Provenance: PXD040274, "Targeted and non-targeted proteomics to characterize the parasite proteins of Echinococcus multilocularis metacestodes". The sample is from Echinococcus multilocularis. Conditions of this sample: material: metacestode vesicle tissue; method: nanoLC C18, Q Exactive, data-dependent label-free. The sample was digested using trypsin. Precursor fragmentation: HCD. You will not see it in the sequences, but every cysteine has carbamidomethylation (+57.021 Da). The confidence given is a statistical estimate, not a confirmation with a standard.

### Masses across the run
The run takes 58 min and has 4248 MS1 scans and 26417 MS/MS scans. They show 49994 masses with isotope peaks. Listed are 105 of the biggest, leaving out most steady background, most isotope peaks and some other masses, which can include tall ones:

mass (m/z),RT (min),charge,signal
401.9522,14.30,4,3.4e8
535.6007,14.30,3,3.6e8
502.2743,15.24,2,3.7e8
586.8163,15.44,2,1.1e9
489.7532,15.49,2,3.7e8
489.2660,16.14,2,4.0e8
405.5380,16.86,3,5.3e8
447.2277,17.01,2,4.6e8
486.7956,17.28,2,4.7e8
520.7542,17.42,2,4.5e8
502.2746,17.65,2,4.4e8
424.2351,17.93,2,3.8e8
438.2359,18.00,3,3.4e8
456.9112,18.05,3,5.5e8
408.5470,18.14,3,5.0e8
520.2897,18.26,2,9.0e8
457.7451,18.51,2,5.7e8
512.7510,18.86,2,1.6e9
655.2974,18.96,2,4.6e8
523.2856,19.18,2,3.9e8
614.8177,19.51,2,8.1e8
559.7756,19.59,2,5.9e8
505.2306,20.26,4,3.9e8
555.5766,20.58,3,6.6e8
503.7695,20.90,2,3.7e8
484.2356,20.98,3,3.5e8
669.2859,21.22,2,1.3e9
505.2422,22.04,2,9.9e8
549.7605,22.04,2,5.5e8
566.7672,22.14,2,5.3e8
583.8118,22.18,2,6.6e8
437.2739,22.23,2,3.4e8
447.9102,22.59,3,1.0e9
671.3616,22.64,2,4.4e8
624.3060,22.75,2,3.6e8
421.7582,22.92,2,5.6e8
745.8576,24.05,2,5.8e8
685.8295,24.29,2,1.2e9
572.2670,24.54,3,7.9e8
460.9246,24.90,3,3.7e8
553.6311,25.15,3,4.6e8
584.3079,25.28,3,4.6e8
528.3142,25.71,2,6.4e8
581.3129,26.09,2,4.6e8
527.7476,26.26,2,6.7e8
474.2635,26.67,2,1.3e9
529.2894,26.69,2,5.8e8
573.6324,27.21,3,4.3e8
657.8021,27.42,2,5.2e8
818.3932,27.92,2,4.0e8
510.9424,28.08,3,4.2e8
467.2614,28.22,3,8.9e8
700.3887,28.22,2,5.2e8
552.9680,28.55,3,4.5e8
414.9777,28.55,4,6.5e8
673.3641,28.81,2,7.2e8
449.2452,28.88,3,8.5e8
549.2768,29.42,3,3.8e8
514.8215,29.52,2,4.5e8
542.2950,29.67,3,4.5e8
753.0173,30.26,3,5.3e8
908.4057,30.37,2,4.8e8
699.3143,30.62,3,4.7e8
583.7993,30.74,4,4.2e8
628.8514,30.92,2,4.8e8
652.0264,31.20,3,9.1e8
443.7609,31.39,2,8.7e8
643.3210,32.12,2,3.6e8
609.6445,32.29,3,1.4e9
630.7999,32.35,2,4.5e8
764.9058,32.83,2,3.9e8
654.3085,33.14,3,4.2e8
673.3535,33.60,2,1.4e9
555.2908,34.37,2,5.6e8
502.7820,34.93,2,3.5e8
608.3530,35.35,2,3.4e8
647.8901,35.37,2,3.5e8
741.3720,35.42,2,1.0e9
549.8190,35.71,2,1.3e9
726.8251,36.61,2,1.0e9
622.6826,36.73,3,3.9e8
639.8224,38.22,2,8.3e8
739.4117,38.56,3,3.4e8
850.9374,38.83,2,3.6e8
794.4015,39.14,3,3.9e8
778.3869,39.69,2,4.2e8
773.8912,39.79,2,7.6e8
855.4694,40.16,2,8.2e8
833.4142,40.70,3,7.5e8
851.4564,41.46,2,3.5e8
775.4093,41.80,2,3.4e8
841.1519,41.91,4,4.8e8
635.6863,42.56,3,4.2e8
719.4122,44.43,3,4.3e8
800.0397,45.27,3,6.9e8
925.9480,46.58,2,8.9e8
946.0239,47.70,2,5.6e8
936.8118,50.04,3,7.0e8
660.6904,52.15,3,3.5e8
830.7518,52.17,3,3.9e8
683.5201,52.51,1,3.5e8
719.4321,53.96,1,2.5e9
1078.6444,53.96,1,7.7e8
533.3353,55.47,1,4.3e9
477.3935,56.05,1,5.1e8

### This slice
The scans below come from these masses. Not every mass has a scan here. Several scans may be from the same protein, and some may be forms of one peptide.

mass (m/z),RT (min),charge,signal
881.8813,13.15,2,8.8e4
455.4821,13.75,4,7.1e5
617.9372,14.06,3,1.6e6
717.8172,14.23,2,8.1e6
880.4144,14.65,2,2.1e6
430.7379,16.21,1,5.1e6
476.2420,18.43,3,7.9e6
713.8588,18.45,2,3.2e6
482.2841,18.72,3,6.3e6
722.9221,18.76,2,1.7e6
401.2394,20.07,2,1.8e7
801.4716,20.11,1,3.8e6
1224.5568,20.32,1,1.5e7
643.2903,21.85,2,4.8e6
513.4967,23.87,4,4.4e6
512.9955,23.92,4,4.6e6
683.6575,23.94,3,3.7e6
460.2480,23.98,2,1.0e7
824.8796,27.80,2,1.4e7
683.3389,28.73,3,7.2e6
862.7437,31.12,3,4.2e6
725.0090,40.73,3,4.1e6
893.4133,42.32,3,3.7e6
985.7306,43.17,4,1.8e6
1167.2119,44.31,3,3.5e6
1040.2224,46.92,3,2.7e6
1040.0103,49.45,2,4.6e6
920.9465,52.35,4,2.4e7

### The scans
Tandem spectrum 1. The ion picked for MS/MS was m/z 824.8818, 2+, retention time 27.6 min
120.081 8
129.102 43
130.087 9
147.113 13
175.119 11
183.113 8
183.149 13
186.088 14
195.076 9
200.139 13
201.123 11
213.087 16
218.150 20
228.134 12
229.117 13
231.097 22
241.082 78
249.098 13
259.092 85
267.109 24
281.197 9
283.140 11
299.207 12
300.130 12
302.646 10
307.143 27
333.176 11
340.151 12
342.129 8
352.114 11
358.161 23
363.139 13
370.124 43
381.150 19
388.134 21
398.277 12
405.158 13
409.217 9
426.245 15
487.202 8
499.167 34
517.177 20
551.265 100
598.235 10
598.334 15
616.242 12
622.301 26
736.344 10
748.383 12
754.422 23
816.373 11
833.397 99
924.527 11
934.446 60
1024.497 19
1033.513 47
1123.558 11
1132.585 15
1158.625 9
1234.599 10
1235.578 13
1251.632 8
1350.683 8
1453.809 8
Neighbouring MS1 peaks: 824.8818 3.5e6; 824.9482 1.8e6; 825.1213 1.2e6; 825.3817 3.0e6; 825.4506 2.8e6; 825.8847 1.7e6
Annotated peaks: nothing assigned
Sequence: not identified

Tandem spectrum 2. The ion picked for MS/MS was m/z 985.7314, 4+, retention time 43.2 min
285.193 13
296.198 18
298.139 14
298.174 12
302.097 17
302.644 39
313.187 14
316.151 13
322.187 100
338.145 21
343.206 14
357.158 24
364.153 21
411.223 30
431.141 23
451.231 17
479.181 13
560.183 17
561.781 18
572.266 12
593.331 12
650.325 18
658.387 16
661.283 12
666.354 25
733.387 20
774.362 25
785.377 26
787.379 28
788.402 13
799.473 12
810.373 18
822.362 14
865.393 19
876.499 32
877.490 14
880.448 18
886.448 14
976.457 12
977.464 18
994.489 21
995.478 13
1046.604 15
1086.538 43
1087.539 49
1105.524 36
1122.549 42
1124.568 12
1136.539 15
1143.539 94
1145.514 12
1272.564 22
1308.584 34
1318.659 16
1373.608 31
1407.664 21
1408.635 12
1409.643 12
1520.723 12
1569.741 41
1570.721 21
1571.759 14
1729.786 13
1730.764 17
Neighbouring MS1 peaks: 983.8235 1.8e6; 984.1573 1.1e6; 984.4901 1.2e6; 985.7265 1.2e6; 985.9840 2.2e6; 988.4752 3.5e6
Annotated peaks: 322.187 y2, 1143.539 y9, 1122.549 b10, 1569.741 y13, 1105.524 b10-NH3, 1373.608 y11, 411.223 int(PVVD), 787.379 y6, 785.377 y13++, 357.158 int(CPV), 1272.564 y10, 994.489 b9, 733.387 b7, 865.393 y14++, 296.198 int(PVV), 650.325 y5, 977.464 b9-NH3, 880.448 b8, 561.781 b10++, 1318.659 b12, 298.139 int(VDT-H2O), 313.187 b4, 886.448 y7, 285.193 a4, 1729.786 y14, 316.151 int(VDT), 298.174 int(PVT), 572.266 y9++, 1520.723 y26-H2O++
Sequence: GAAIKEYFNQPVVDTFDISICPVTEPCVHNVDFR selected as M+2 (very likely, 90%)
Protein: type I protein arginine methyltransferase (EmuJ_000421400, A0A068XXP5)

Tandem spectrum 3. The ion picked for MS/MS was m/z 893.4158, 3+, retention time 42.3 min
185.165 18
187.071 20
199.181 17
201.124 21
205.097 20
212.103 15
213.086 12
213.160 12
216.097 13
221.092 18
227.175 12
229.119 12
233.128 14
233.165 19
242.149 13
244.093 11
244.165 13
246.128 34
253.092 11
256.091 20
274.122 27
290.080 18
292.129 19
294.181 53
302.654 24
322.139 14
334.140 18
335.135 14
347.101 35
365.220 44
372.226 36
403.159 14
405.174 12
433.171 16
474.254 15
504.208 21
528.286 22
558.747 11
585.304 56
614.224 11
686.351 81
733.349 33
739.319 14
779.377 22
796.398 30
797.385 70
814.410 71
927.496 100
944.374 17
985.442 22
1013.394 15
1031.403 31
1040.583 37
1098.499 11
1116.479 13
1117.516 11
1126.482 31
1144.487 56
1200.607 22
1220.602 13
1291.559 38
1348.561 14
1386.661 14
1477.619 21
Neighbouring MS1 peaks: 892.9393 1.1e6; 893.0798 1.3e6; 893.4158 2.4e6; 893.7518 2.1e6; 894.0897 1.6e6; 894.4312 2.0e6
Annotated peaks: 927.496 y8, 686.351 y6, 814.410 y7, 797.385 y7-NH3, 585.304 y5, 1144.487 b10, 294.181 y2, 365.220 y3, 1291.559 b11, 1040.583 y9, 347.101 int(GEC), 246.128 int(CL-CO), 1031.403 b9, 1126.482 b10-H2O, 796.398 y7-H2O, 274.122 int(CL), 1200.607 y10, 528.286 y4, 201.124 int(SL), 1477.619 b13, 187.071 int(GE), 205.097 int(FG), 292.129 int(GYA), 221.092 b2, 334.140 int(FGE), 290.080 int(EC), 944.374 b8, 199.181 int(LI-CO), 1013.394 b9-H2O, 322.139 int(TGY), 1386.661 y12, 739.319 b13++, 335.135 b3, 216.097 int(NE-CO), 242.149 int(IQ), 227.175 int(LI), 229.119 int(LD), 253.092 int(DH), 244.093 int(NE)
Sequence: YGNELDHDSLFGECLIQTGYAFK selected as M+1 (near certain, 99%)
Protein: Sh3 containing grb2 protein 3 (EmuJ_000903800, A0A068YDL5)

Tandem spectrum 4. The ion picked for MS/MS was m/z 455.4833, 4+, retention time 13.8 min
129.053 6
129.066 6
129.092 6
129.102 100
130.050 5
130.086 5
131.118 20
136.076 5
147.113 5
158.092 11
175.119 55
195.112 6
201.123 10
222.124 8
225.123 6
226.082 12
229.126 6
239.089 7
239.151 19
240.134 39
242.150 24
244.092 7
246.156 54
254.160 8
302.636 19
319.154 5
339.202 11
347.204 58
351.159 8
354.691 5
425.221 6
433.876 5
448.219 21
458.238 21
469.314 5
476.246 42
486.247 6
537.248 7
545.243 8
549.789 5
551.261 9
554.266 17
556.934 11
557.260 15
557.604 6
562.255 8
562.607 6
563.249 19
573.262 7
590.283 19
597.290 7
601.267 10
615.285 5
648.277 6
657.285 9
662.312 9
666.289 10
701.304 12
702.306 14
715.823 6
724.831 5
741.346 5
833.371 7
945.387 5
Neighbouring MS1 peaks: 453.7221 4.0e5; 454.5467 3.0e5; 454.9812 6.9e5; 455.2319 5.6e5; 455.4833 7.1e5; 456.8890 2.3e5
Annotated peaks: 347.204 y3, 175.119 y1, 246.156 y2, 476.246 y4, 242.150 b2, 458.238 y4-H2O, 590.283 y5, 702.306 y6-NH3, 226.082 int(EN-H2O), 158.092 y1-NH3, 666.289 y11-NH3++, 351.159 y6-H2O++, 573.262 y5-NH3, 244.092 int(EN), 537.248 y9-NH3++, 833.371 y7, 715.823 y12-NH3++, 229.126 y2-NH3, 225.123 b2-NH3, 549.789 b9++, 945.387 y8-NH3, 469.314 b4
Sequence: LQKVEEKENENETAR selected as M+2 (near certain, 99%)
Protein: Zinc finger C2H2 (EmuJ_000165000, A0A087VZZ8)

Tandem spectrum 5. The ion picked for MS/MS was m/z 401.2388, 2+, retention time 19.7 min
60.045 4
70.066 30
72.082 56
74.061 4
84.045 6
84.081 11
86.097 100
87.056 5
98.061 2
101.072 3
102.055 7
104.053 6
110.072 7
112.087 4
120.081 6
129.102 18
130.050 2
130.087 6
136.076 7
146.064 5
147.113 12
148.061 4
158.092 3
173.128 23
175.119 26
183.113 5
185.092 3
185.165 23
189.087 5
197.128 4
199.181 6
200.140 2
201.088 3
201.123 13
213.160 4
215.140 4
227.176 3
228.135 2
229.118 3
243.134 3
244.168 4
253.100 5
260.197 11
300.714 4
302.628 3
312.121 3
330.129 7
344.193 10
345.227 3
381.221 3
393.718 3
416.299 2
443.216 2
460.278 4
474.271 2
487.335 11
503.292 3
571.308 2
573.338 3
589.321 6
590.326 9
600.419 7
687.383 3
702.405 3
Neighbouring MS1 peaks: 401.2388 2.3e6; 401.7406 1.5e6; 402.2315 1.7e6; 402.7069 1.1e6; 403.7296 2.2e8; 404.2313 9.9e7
Annotated peaks: 86.097 immonium L/I, 72.082 immonium V, 185.165 a2, 129.102 y1-H2O, 147.113 y1, 260.197 y2, 84.081 immonium K-NH3, 102.055 immonium E, 330.129 int(EAE), 589.321 y5, 130.087 y1-NH3, 84.045 immonium E-H2O, 213.160 b2, 460.278 y4, 215.140 int(LE-CO), 243.134 int(LE), 201.088 int(EA), 702.405 y6, 312.121 int(EAE-H2O), 443.216 int(LEAE), 571.308 y5-H2O
Sequence: VLEAEIK (near certain, 99%)
Protein: Sh3 containing grb2 protein 3 (EmuJ_000903800, A0A068YDL5)

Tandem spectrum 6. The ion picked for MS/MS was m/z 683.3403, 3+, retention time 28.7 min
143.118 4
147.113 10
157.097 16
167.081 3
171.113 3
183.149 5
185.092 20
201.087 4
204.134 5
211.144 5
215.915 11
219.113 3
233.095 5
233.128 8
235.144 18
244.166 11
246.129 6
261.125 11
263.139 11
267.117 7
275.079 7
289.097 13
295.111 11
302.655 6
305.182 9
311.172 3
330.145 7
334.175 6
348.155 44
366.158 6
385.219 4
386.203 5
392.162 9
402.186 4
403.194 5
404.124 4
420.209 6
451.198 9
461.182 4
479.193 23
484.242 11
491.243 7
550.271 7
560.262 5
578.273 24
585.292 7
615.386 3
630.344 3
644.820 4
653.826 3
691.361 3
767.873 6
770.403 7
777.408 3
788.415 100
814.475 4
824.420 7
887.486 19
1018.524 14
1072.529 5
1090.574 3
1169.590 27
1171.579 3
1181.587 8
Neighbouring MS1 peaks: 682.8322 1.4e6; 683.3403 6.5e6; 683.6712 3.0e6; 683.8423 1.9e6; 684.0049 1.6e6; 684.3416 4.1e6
Annotated peaks: 235.144 a2, 263.139 b2, 147.113 y1, 334.175 b3
Sequence: VYAVEASNMAEHCQVLVK (toss-up, 60%)
Protein: type I protein arginine methyltransferase (EmuJ_000421400, A0A068XXP5), if the peptide is right

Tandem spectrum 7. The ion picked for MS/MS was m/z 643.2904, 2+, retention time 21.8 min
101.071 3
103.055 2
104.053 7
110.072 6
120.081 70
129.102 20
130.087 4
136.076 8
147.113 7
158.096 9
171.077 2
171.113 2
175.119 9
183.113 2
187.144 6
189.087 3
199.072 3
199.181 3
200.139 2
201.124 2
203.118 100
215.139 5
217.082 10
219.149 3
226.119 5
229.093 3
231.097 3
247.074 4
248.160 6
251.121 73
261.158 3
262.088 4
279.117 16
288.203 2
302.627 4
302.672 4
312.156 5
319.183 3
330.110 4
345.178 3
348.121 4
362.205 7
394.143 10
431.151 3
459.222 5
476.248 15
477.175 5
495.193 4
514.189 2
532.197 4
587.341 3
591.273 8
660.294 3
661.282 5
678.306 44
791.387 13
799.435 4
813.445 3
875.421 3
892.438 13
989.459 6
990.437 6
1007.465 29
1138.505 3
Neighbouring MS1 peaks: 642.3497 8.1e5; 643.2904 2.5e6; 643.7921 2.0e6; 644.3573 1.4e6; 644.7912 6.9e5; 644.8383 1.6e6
Annotated peaks: 251.121 a2, 120.081 immonium F, 678.306 y6, 1007.465 y9, 129.102 y1-H2O, 279.117 b2, 476.248 y4, 892.438 y8, 791.387 y7, 217.082 int(DT), 394.143 b3, 591.273 y5, 147.113 y1, 104.053 immonium M, 362.205 y3, 989.459 y9-H2O, 248.160 y2, 990.437 y9-NH3, 187.144 int(TI-CO), 215.139 int(TI), 459.222 y4-NH3, 661.282 y6-NH3, 330.110 int(MDT-H2O), 348.121 int(MDT), 247.074 int(MD), 130.087 y1-NH3, 495.193 b4, 345.178 y3-NH3, 229.093 int(NN), 199.072 int(DT-H2O), 660.294 y6-H2O, 189.087 int(DT-CO), 431.151 int(SDNN), 1138.505 y10, 201.124 int(IS), 183.113 int(IS-H2O)
Sequence: FMDTISDNNTK (near certain, 99%)
Protein: type I protein arginine methyltransferase (EmuJ_000421400, A0A068XXP5)

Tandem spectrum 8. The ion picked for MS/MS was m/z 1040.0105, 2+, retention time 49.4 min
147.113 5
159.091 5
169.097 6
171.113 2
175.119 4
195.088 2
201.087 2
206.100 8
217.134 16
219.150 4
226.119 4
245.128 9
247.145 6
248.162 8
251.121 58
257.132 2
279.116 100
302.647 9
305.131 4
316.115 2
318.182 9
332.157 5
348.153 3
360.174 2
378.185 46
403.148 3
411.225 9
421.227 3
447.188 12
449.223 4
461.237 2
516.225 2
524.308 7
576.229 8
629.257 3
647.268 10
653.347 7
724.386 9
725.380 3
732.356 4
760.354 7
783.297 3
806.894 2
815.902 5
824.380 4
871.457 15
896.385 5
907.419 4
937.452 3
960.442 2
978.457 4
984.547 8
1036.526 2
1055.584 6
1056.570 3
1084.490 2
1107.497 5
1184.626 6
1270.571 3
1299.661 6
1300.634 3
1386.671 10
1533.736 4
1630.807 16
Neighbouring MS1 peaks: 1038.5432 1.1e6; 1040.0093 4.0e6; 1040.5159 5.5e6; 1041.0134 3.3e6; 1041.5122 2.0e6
Annotated peaks: 279.116 b2, 251.121 a2, 378.185 b3, 217.134 int(PF-CO), 1630.807 y14, 871.457 y7, 447.188 int(PFSD), 647.268 int(PFSDEA), 1386.671 y12, 411.225 y3, 724.386 y6, 245.128 int(PF), 318.182 int(FVA), 984.547 y8, 248.162 y2, 576.229 int(PFSDE), 524.308 y4, 653.347 y5, 169.097 int(AP), 247.145 int(FV), 1055.584 y9, 1184.626 y10, 1299.661 y11, 815.902 y14++, 147.113 y1, 449.223 b4, 1533.736 y13, 219.150 int(FV-CO), 348.153 int(FAE), 421.227 a4, 403.148 int(SDEA), 201.087 int(EA), 360.174 b3-H2O, 461.237 int(EALF), 806.894 y14-H2O++, 316.115 int(DEA), 171.113 int(VA)
Sequence: MFVAPFSDEALFAELYTK (near certain, 99%)
Protein: type I protein arginine methyltransferase (EmuJ_000421400, A0A068XXP5)

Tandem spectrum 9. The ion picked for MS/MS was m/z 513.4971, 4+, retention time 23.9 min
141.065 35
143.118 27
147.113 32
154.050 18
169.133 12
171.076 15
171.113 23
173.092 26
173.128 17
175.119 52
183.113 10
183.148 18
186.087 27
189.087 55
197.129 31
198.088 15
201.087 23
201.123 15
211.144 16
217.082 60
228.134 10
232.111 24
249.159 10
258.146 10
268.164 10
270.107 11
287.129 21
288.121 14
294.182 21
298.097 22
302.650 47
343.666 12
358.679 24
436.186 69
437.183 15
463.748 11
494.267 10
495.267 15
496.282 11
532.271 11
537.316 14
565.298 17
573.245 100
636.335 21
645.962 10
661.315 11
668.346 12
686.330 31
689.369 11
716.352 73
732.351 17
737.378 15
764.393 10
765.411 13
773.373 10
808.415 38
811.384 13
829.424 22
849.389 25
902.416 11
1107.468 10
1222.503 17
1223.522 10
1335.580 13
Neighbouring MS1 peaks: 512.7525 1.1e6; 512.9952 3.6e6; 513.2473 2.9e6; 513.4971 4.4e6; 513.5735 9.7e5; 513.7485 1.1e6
Annotated peaks: 573.245 y4, 436.186 y3, 147.113 y1, 686.330 y5, 186.087 int(GGA), 143.118 a2, 849.389 y6, 171.113 b2, 287.129 y4++, 732.351 y11++, 1222.503 y9, 811.384 y13++, 1335.580 y10, 343.666 y5++, 902.416 y15-H2O++, 228.134 b3, 258.146 y2-H2O, 1107.468 y8, 645.962 y17+++
Sequence: IGGAEGTKLDEEYIHCEK selected as M+2 (near certain, 99%)
Protein: Sh3 containing grb2 protein 3 (EmuJ_000903800, A0A068YDL5)

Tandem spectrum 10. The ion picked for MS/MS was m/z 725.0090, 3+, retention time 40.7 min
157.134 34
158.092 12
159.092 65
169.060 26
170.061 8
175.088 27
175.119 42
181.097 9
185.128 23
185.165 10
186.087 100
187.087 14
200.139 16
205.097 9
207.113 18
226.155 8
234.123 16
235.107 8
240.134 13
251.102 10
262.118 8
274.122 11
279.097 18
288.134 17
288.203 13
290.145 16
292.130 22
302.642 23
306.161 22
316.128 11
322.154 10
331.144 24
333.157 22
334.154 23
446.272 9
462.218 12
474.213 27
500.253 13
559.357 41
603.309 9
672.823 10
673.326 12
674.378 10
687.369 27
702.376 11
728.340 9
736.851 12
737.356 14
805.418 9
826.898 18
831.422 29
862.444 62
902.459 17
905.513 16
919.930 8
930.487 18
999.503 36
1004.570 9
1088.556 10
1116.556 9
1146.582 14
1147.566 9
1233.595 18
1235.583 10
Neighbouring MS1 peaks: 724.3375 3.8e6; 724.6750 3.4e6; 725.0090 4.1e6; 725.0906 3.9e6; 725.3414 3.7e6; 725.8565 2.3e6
Annotated peaks: 186.087 b2, 159.092 immonium W, 862.444 y8, 175.119 y1, 559.357 y5, 999.503 y9, 157.134 int(AL-CO), 169.060 b2-NH3, 334.154 int(FW), 185.128 int(AL), 333.157 b3, 292.130 int(YQ), 306.161 int(FW-CO), 207.113 int(SF-CO), 1233.595 y11, 826.898 y14++, 234.123 int(NF-CO), 1146.582 y10, 737.356 y13-NH3++ iso1, 500.253 y9++, 288.203 y2, 673.326 y12-NH3++ iso1, 736.851 y13-NH3++, 158.092 a2, 316.128 b3-NH3, 672.823 y12-NH3++, 674.378 y6, 805.418 y7, 446.272 y4, 262.118 int(NF), 235.107 int(SF), 919.930 y15++
Sequence: ANFWYQQSFHGMDLSALR selected as M+2 (near certain, 99%)
Protein: type I protein arginine methyltransferase (EmuJ_000421400, A0A068XXP5)

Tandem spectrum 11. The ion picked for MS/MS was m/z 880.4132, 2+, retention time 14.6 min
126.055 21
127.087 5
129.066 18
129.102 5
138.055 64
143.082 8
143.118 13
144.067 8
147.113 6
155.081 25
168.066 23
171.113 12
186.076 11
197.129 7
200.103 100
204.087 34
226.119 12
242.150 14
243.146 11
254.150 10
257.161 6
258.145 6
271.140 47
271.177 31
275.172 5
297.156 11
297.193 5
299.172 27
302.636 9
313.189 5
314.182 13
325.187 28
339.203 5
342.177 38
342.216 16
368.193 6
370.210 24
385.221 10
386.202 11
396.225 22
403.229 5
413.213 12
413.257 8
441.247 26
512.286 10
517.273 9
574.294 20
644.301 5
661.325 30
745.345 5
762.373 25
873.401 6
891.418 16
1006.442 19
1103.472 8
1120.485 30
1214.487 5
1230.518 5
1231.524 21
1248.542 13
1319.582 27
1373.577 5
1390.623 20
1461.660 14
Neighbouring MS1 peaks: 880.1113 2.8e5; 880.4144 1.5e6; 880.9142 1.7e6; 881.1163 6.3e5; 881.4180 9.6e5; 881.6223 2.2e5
Annotated peaks: 200.103 b3, 271.140 int(AAQ), 342.177 int(AAAQ), 271.177 a4, 661.325 y6, 1120.485 y10, 1319.582 y12, 299.172 b4, 441.247 b6, 762.373 y7, 370.210 b5, 1231.524 y11-NH3, 574.294 y5, 1390.623 y13, 1006.442 y9, 129.066 b2, 891.418 y8, 342.216 a5, 1461.660 y14, 242.150 int(AAV), 1248.542 y11, 143.118 int(AV-CO), 171.113 int(AV), 386.202 y3-NH3, 385.221 y3-H2O, 512.286 b7, 517.273 y4, 1103.472 y10-NH3, 143.082 int(AA), 257.161 y2-H2O, 258.145 y2-NH3, 873.401 y8-H2O, 147.113 y1, 403.229 y3, 129.102 y1-H2O, 275.172 y2, 313.189 int(AAVA), 745.345 y7-NH3, 644.301 y6-NH3
Sequence: GAAVAAAQNDETSGNQQK (near certain, 99%)
Protein: Pescadillo homolog (EmuJ_000467600, A0A068Y2X7)

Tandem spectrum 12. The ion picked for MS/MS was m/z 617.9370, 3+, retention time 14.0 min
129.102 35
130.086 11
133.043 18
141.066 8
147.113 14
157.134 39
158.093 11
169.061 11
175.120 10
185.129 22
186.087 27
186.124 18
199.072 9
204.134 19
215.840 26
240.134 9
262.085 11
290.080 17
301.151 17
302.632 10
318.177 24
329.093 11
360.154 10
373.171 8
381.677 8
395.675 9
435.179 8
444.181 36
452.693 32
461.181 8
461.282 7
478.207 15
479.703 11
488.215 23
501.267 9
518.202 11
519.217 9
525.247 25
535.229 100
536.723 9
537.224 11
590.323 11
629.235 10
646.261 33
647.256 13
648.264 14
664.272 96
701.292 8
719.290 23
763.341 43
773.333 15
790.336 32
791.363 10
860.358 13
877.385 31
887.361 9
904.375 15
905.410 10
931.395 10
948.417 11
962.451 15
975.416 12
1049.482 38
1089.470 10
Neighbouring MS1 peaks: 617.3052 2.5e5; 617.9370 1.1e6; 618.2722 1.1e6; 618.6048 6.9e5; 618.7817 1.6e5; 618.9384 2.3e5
Annotated peaks: 535.229 y5, 664.272 y6, 763.341 y7, 444.181 b8-NH3++, 129.102 y1-H2O, 646.261 y6-H2O, 452.693 b8++, 790.336 b7, 877.385 y8, 186.087 int(AN), 318.177 y3, 719.290 b6, 488.215 b9++, 204.134 y2, 186.124 y2-H2O, 133.043 a1, 290.080 b2, 301.151 y3-NH3, 904.375 b8, 478.207 y4, 147.113 y1, 648.264 b5, 860.358 y8-NH3, 975.416 b9, 130.086 y1-NH3, 158.093 int(AN-CO), 518.202 y5-NH3, 479.703 b9-NH3++, 948.417 y9, 262.085 a2, 537.224 b10-NH3++ iso1, 1089.470 b10, 360.154 b6++, 931.395 y9-NH3, 519.217 b4, 395.675 b7++, 536.723 b10-NH3++, 887.361 b8-NH3, 701.292 b6-H2O, 461.181 y4-NH3, 373.171 y7-H2O++
Sequence: CEKTEAANANVEGCNGK (near certain, 99%)
Protein: TSP1 (EmuJ_000355800, B6VFH3)

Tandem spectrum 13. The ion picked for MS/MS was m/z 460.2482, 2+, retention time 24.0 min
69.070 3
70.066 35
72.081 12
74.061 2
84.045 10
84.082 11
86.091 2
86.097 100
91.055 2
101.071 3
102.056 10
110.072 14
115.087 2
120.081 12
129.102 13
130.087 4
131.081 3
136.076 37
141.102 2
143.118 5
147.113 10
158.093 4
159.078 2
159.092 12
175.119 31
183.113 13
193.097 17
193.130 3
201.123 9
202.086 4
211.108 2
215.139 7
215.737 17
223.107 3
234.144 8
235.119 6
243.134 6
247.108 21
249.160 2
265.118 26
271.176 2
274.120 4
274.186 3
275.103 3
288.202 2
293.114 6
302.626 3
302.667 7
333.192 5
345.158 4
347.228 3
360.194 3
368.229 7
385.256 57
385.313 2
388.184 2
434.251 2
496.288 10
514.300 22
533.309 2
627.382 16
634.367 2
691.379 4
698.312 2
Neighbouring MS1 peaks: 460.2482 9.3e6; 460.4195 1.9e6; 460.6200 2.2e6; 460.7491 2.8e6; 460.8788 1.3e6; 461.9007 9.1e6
Annotated peaks: 86.097 immonium L/I, 385.256 y3, 136.076 immonium Y, 70.066 immonium P, 175.119 y1, 265.118 a2, 514.300 y4, 627.382 y5, 84.045 immonium E-H2O, 102.056 a1, 496.288 y4-H2O, 368.229 y3-NH3, 215.139 int(IE-CO), 293.114 b2, 243.134 int(IE), 158.093 y1-NH3, 275.103 b2-H2O, 288.202 y2, 271.176 y2-NH3, 388.184 b3-H2O
Sequence: EYIEPLR (near certain, 99%)
Protein: Sh3 containing grb2 protein 3 (EmuJ_000903800, A0A068YDL5)

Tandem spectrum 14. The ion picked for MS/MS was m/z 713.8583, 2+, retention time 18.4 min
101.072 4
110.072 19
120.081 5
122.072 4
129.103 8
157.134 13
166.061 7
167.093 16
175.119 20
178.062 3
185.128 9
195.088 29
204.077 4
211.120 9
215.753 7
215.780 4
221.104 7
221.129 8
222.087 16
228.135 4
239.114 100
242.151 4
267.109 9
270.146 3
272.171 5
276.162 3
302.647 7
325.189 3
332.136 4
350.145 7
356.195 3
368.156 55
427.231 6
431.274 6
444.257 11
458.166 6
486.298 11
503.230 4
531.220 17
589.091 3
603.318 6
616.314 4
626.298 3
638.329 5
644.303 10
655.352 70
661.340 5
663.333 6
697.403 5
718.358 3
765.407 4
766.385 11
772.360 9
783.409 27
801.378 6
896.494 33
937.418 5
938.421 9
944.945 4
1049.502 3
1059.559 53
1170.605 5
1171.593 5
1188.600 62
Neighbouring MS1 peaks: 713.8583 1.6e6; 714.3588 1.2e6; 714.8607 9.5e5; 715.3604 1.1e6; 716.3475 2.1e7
Annotated peaks: 239.114 b2, 655.352 y6, 1188.600 y10, 368.156 b3, 1059.559 y9, 896.494 y8, 783.409 y7, 175.119 y1, 110.072 immonium H, 531.220 b4, 766.385 y7-NH3, 444.257 y4, 644.303 b5, 772.360 b6, 211.120 a2, 267.109 int(HE), 221.104 b2-H2O, 350.145 b3-H2O, 427.231 y4-NH3, 663.333 y11++, 638.329 y6-NH3, 765.407 y7-H2O, 101.072 immonium Q, 242.151 int(LQ), 626.298 b5-H2O, 270.146 int(PAT)
Sequence: THEYLQPNPATR (near certain, 99%)
Protein: Sh3 containing grb2 protein 3 (EmuJ_000903800, A0A068YDL5)

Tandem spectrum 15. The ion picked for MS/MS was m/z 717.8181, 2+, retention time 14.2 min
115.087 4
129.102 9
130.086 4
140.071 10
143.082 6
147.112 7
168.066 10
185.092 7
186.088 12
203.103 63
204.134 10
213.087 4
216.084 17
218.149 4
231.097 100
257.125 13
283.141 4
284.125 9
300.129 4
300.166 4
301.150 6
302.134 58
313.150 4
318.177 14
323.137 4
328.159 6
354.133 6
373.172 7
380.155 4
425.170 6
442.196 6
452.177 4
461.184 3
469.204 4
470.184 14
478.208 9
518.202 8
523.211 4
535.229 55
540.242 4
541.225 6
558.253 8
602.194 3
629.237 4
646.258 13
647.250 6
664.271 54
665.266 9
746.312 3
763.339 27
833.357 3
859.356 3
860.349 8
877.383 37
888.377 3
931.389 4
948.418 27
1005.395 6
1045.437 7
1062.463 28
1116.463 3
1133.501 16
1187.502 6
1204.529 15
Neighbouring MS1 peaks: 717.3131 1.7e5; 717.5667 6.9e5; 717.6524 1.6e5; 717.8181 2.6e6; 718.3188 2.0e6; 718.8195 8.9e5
Relative to scan 12, the neutral mass is about 417.17 Da lighter. The peaks in common include that scan's y2, y3, y4, y5, y6, y7, y8 and y9. Moved by the same mass: that scan's b5 to 231.097 (b2 here), b7 to 373.172 (b4 here), b9 to 558.253 (b6 here).
Annotated peaks: 231.097 b2, 203.103 a2, 302.134 b3, 535.229 y5, 664.271 y6, 877.383 y8, 1062.463 y10, 763.339 y7, 948.418 y9, 1133.501 y11, 1204.529 y12, 318.177 y3, 470.184 b5-NH3, 646.258 y6-H2O, 257.125 int(AAN), 186.088 int(AN), 204.134 y2, 129.102 y1-H2O, 478.208 y4, 284.125 b3-H2O, 860.349 y8-NH3, 518.202 y5-NH3, 558.253 b6, 1045.437 y10-NH3, 373.172 b4, 147.112 y1, 541.225 b6-NH3, 647.250 y6-NH3, 301.150 y3-NH3, 1187.502 y12-NH3, 143.082 int(AA), 328.159 int(AANA), 130.086 y1-NH3, 300.129 int(NAN), 213.087 b2-H2O, 540.242 b6-H2O, 469.204 b5-H2O, 115.087 int(AA-CO), 300.166 y3-H2O, 931.389 y9-NH3, 461.184 y4-NH3, 746.312 y7-NH3, 1116.463 y11-NH3
Sequence: TEAANANVEGCNGK (near certain, 99%)
Protein: TSP1 (EmuJ_000355800, B6VFH3)

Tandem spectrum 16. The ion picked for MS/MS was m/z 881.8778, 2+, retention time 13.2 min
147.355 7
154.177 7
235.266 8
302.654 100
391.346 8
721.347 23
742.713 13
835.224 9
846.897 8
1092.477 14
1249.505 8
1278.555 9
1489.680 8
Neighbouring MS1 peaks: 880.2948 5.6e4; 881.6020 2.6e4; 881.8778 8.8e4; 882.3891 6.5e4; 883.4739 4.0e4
Annotated peaks: 721.347 y6, 1092.477 y10, 1278.555 y12
Sequence: AANNNGEGNEASTETQR (toss-up, 60%)
Protein: Zinc finger protein 598 (EmuJ_000921700, A0A068YGT5), if the peptide is right

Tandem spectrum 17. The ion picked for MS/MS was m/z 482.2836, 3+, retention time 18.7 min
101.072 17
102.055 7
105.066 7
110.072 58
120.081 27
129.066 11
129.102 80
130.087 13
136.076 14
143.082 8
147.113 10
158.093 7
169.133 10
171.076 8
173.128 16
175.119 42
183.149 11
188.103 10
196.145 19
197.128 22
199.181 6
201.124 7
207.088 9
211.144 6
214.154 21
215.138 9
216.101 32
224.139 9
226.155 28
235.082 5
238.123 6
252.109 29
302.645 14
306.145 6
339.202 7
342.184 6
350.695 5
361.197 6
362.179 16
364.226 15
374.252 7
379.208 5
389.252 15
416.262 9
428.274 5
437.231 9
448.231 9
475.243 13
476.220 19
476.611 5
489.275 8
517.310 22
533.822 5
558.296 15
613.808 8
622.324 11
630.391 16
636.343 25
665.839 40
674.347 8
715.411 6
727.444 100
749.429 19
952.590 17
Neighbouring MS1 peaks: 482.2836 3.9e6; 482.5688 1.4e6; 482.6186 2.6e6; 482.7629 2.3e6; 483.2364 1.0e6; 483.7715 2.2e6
Annotated peaks: 727.444 y6, 110.072 immonium H, 175.119 y1, 252.109 int(HN), 226.155 int(PK), 197.128 int(IT-H2O), 517.310 y4, 214.154 a2, 476.220 b4-NH3, 952.590 y8, 101.072 a1, 362.179 b3-NH3, 630.391 y5, 389.252 y3, 364.226 y6++, 475.243 b4-H2O, 183.149 int(PL-CO), 224.139 b2-H2O, 215.138 int(IT), 158.093 y1-NH3, 339.202 int(PLQ), 211.144 int(PL), 238.123 b4-H2O++, 361.197 b3-H2O, 476.611 p-NH3+++, 350.695 b6-H2O++, 379.208 b3, 428.274 y7++, 533.822 y9++
Sequence: QIHNPKPLQITR (near certain, 99%)
Protein: Sh3 containing grb2 protein 3 (EmuJ_000903800, A0A068YDL5)
Likely co-fragmented peptide: NTLFDAKR [z=2] - 374.252 y3, 489.275 y4, 636.343 y5, 749.429 y6

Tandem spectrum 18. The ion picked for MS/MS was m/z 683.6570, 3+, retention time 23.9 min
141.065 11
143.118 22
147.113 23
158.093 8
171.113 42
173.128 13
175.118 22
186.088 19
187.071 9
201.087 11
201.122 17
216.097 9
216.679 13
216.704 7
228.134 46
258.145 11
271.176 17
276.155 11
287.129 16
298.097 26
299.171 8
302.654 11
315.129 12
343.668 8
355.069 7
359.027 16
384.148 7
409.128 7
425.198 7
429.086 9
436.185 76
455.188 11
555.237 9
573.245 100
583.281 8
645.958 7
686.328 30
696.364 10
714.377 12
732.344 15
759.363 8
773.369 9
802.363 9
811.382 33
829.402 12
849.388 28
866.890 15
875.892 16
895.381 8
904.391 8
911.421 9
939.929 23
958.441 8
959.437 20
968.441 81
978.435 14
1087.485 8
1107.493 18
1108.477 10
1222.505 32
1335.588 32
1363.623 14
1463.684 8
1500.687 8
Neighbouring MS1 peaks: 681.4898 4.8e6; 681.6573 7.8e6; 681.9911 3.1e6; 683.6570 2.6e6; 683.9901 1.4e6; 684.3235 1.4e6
Annotated peaks: 573.245 y4, 968.441 y17++, 436.185 y3, 228.134 b3, 171.113 b2, 811.382 y13++, 1335.588 y10, 1222.505 y9, 686.328 y5, 849.388 y6, 298.097 int(HC), 147.113 y1, 939.929 y16++, 143.118 a2, 959.437 y17-H2O++, 186.088 int(GGA), 271.176 a4, 287.129 y4++, 875.892 y14++, 866.890 y14-H2O++, 732.344 y11++, 978.435 y7, 714.377 b8, 315.129 int(GGAE), 258.145 y2-H2O, 201.087 int(AE), 276.155 y2, 696.364 b8-H2O, 187.071 int(EG), 555.237 y4-H2O, 911.421 y15++, 343.668 y5++, 1463.684 y11, 299.171 b4, 425.198 y6++, 645.958 y17+++
Sequence: IGGAEGTKLDEEYIHCEK (near certain, 99%)
Protein: Sh3 containing grb2 protein 3 (EmuJ_000903800, A0A068YDL5)

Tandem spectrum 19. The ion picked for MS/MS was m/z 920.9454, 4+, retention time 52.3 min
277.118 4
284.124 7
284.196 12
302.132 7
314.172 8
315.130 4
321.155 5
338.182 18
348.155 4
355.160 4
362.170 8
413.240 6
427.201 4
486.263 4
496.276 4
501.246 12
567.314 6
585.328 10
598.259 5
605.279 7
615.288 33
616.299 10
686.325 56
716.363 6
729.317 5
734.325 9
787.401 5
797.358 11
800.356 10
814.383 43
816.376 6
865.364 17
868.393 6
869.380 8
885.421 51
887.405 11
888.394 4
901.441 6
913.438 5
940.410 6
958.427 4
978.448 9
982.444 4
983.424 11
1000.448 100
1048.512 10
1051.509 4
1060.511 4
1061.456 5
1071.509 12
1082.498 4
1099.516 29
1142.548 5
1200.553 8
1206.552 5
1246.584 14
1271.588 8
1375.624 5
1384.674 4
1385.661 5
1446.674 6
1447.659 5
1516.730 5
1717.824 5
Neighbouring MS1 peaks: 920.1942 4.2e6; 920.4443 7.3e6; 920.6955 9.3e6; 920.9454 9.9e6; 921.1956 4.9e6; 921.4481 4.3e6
Annotated peaks: 1000.448 y8, 686.325 y5, 885.421 y7, 814.383 y6, 615.288 y4, 1099.516 y9, 338.182 y2, 1246.584 y10, 501.246 y3, 284.196 b3, 983.424 y8-NH3, 797.358 y6-NH3, 1048.512 b10, 585.328 b6, 362.170 int(FVD), 314.172 int(LAE), 284.124 int(AET-H2O), 302.132 int(AET), 567.314 b6-H2O, 413.240 b4, 901.441 b9, 1446.674 y12, 868.393 y7-NH3, 716.363 b7, 321.155 y2-NH3, 1375.624 y11, 1717.824 y15, 787.401 b8, 598.259 y4-NH3, 348.155 int(AEF), 496.276 b5-H2O, 982.444 y8-H2O, 315.130 int(DAQ), 277.118 int(FE), 1082.498 y9-NH3
Sequence: VLAETAMANFLASDFEHISALAEFVDAQANYYR selected as M+3 (near certain, 98%)
Protein: Sh3 containing grb2 protein 3 (EmuJ_000903800, A0A068YDL5)

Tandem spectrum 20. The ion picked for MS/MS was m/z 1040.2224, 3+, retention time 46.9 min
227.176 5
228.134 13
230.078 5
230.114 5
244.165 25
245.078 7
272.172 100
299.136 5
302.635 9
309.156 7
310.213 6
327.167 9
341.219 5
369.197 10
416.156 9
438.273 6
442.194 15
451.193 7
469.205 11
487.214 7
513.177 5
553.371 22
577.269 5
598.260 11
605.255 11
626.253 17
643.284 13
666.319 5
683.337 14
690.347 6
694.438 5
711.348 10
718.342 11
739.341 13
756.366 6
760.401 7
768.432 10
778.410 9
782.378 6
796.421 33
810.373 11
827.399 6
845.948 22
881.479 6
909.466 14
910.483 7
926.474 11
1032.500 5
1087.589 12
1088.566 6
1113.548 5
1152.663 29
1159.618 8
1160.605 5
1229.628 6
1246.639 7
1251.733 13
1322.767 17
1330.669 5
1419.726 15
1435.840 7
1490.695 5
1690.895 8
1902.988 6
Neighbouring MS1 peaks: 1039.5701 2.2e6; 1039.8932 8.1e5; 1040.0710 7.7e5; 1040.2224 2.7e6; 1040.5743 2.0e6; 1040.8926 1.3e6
Annotated peaks: 272.172 y2, 845.948 y16++, 442.194 int(PTQD), 1087.589 y21++, 718.342 int(PTQDYL), 605.255 int(PTQDY), 327.167 int(PTQ), 1690.895 y16, 1159.618 y11, 309.156 int(PTQ-H2O), 1246.639 y12, 1229.628 y12-NH3, 227.176 b2
Sequence: LLPTQDYLPSVSLPPHLSPFATALTADPR selected as M+1 (toss-up, 45%); else LLPTQ(deam)DYLPSVSLPPHLSPFATALTADPR (long shot, 15%)
Protein: Pescadillo homolog (EmuJ_000467600, A0A068Y2X7), if the peptide is right

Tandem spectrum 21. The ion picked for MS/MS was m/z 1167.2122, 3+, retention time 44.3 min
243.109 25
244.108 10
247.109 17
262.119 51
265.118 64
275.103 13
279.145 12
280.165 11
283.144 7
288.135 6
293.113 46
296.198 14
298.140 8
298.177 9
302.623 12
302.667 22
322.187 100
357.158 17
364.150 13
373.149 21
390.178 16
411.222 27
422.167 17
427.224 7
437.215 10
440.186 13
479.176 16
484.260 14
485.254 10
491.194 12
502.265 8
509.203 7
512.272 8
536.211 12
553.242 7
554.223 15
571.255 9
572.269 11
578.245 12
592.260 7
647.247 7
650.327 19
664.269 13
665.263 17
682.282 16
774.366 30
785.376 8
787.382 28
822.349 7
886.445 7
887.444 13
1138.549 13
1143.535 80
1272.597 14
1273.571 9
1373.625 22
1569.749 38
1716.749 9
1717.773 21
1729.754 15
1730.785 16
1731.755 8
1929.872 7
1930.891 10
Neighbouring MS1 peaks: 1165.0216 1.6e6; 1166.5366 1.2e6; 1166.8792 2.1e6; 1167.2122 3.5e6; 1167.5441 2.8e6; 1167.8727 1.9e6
Annotated peaks: 322.187 y2, 1143.535 y9, 265.118 a2, 262.119 int(FN), 293.113 b2, 1569.749 y13, 787.382 y6, 411.222 int(PVVD), 243.109 int(NQ), 1373.625 y11, 650.327 y5, 665.263 b5-NH3, 357.158 int(CPV), 422.167 b3-H2O, 479.176 int(DTFD), 682.282 b5, 390.178 int(FNQ), 1729.754 y14, 554.223 b4, 1272.597 y10, 296.198 int(PVV), 887.444 y7 iso1, 364.150 int(DTF), 664.269 b5-H2O, 440.186 b3, 275.103 b2-H2O, 536.211 b4-H2O, 572.269 y9++, 280.165 int(PVT-H2O), 1930.891 y16 iso1, 437.215 y3, 298.177 int(PVT), 785.376 y13++, 512.272 int(PVVDT), 886.445 y7, 1929.872 y16, 553.242 int(YFNQ)
Sequence: EYFNQPVVDTFDISICPVTEPCVHNVDFR selected as M+2 (near certain, 99%)
Protein: type I protein arginine methyltransferase (EmuJ_000421400, A0A068XXP5)

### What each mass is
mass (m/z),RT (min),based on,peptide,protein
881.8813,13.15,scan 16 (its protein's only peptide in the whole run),AANNNGEGNEASTETQR (uncertain),"Zinc finger protein 598 (A0A068YGT5), if the peptide is right (rests on one peptide)"
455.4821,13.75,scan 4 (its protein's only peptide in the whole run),LQKVEEKENENETAR selected as M+2,Zinc finger C2H2 (A0A087VZZ8) (rests on one peptide)
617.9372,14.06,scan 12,CEKTEAANANVEGCNGK,TSP1 (B6VFH3)
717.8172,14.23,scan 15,TEAANANVEGCNGK,TSP1 (B6VFH3)
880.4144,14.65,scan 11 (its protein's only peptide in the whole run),GAAVAAAQNDETSGNQQK,Pescadillo homolog (A0A068Y2X7) (rests on one peptide)
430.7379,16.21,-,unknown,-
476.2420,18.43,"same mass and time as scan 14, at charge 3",THEYLQPNPATR,Sh3 containing grb2 protein 3 (A0A068YDL5)
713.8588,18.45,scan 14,THEYLQPNPATR,Sh3 containing grb2 protein 3 (A0A068YDL5)
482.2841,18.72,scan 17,QIHNPKPLQITR,Sh3 containing grb2 protein 3 (A0A068YDL5)
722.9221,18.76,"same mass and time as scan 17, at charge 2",QIHNPKPLQITR,Sh3 containing grb2 protein 3 (A0A068YDL5)
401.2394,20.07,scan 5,VLEAEIK,Sh3 containing grb2 protein 3 (A0A068YDL5)
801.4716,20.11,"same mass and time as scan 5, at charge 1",VLEAEIK,Sh3 containing grb2 protein 3 (A0A068YDL5)
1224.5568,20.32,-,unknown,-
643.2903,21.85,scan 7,FMDTISDNNTK,type I protein arginine methyltransferase (A0A068XXP5)
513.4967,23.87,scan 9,IGGAEGTKLDEEYIHCEK selected as M+2,Sh3 containing grb2 protein 3 (A0A068YDL5)
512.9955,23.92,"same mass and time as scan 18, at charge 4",IGGAEGTKLDEEYIHCEK,Sh3 containing grb2 protein 3 (A0A068YDL5)
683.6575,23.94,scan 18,IGGAEGTKLDEEYIHCEK,Sh3 containing grb2 protein 3 (A0A068YDL5)
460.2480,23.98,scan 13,EYIEPLR,Sh3 containing grb2 protein 3 (A0A068YDL5)
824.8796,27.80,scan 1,unknown,-
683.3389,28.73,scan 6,VYAVEASNMAEHCQVLVK (uncertain),"type I protein arginine methyltransferase (A0A068XXP5), if the peptide is right"
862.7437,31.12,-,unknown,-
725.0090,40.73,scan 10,ANFWYQQSFHGMDLSALR selected as M+2,type I protein arginine methyltransferase (A0A068XXP5)
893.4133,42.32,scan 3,YGNELDHDSLFGECLIQTGYAFK selected as M+1,Sh3 containing grb2 protein 3 (A0A068YDL5)
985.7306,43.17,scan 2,GAAIKEYFNQPVVDTFDISICPVTEPCVHNVDFR selected as M+2,type I protein arginine methyltransferase (A0A068XXP5)
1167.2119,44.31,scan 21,EYFNQPVVDTFDISICPVTEPCVHNVDFR selected as M+2,type I protein arginine methyltransferase (A0A068XXP5)
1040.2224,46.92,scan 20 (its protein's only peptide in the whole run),LLPTQDYLPSVSLPPHLSPFATALTADPR selected as M+1 (only a guess),"Pescadillo homolog (A0A068Y2X7), if the peptide is right (rests on one peptide)"
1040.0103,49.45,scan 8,MFVAPFSDEALFAELYTK,type I protein arginine methyltransferase (A0A068XXP5)
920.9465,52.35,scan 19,VLAETAMANFLASDFEHISALAEFVDAQANYYR selected as M+3,Sh3 containing grb2 protein 3 (A0A068YDL5)

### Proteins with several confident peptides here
- Scans 2, 7, 8, 10 and 21: 5 peptides of type I protein arginine methyltransferase (EmuJ_000421400, A0A068XXP5). These scans cover residues 90-100 and 308-377 of its 659 residues. Scan 6 may belong here too.
- Scans 3, 5, 9, 13, 14, 17, 18 and 19: 7 peptides of Sh3 containing grb2 protein 3 (EmuJ_000903800, A0A068YDL5). These scans cover residues 21-38, 54-65, 100-122, 138-144, 188-194, 205-237 and 263-274 of its 422 residues.
- Scans 12 and 15: 2 peptides of TSP1 (EmuJ_000355800, B6VFH3). These scans cover residues 207-223 of its 263 residues.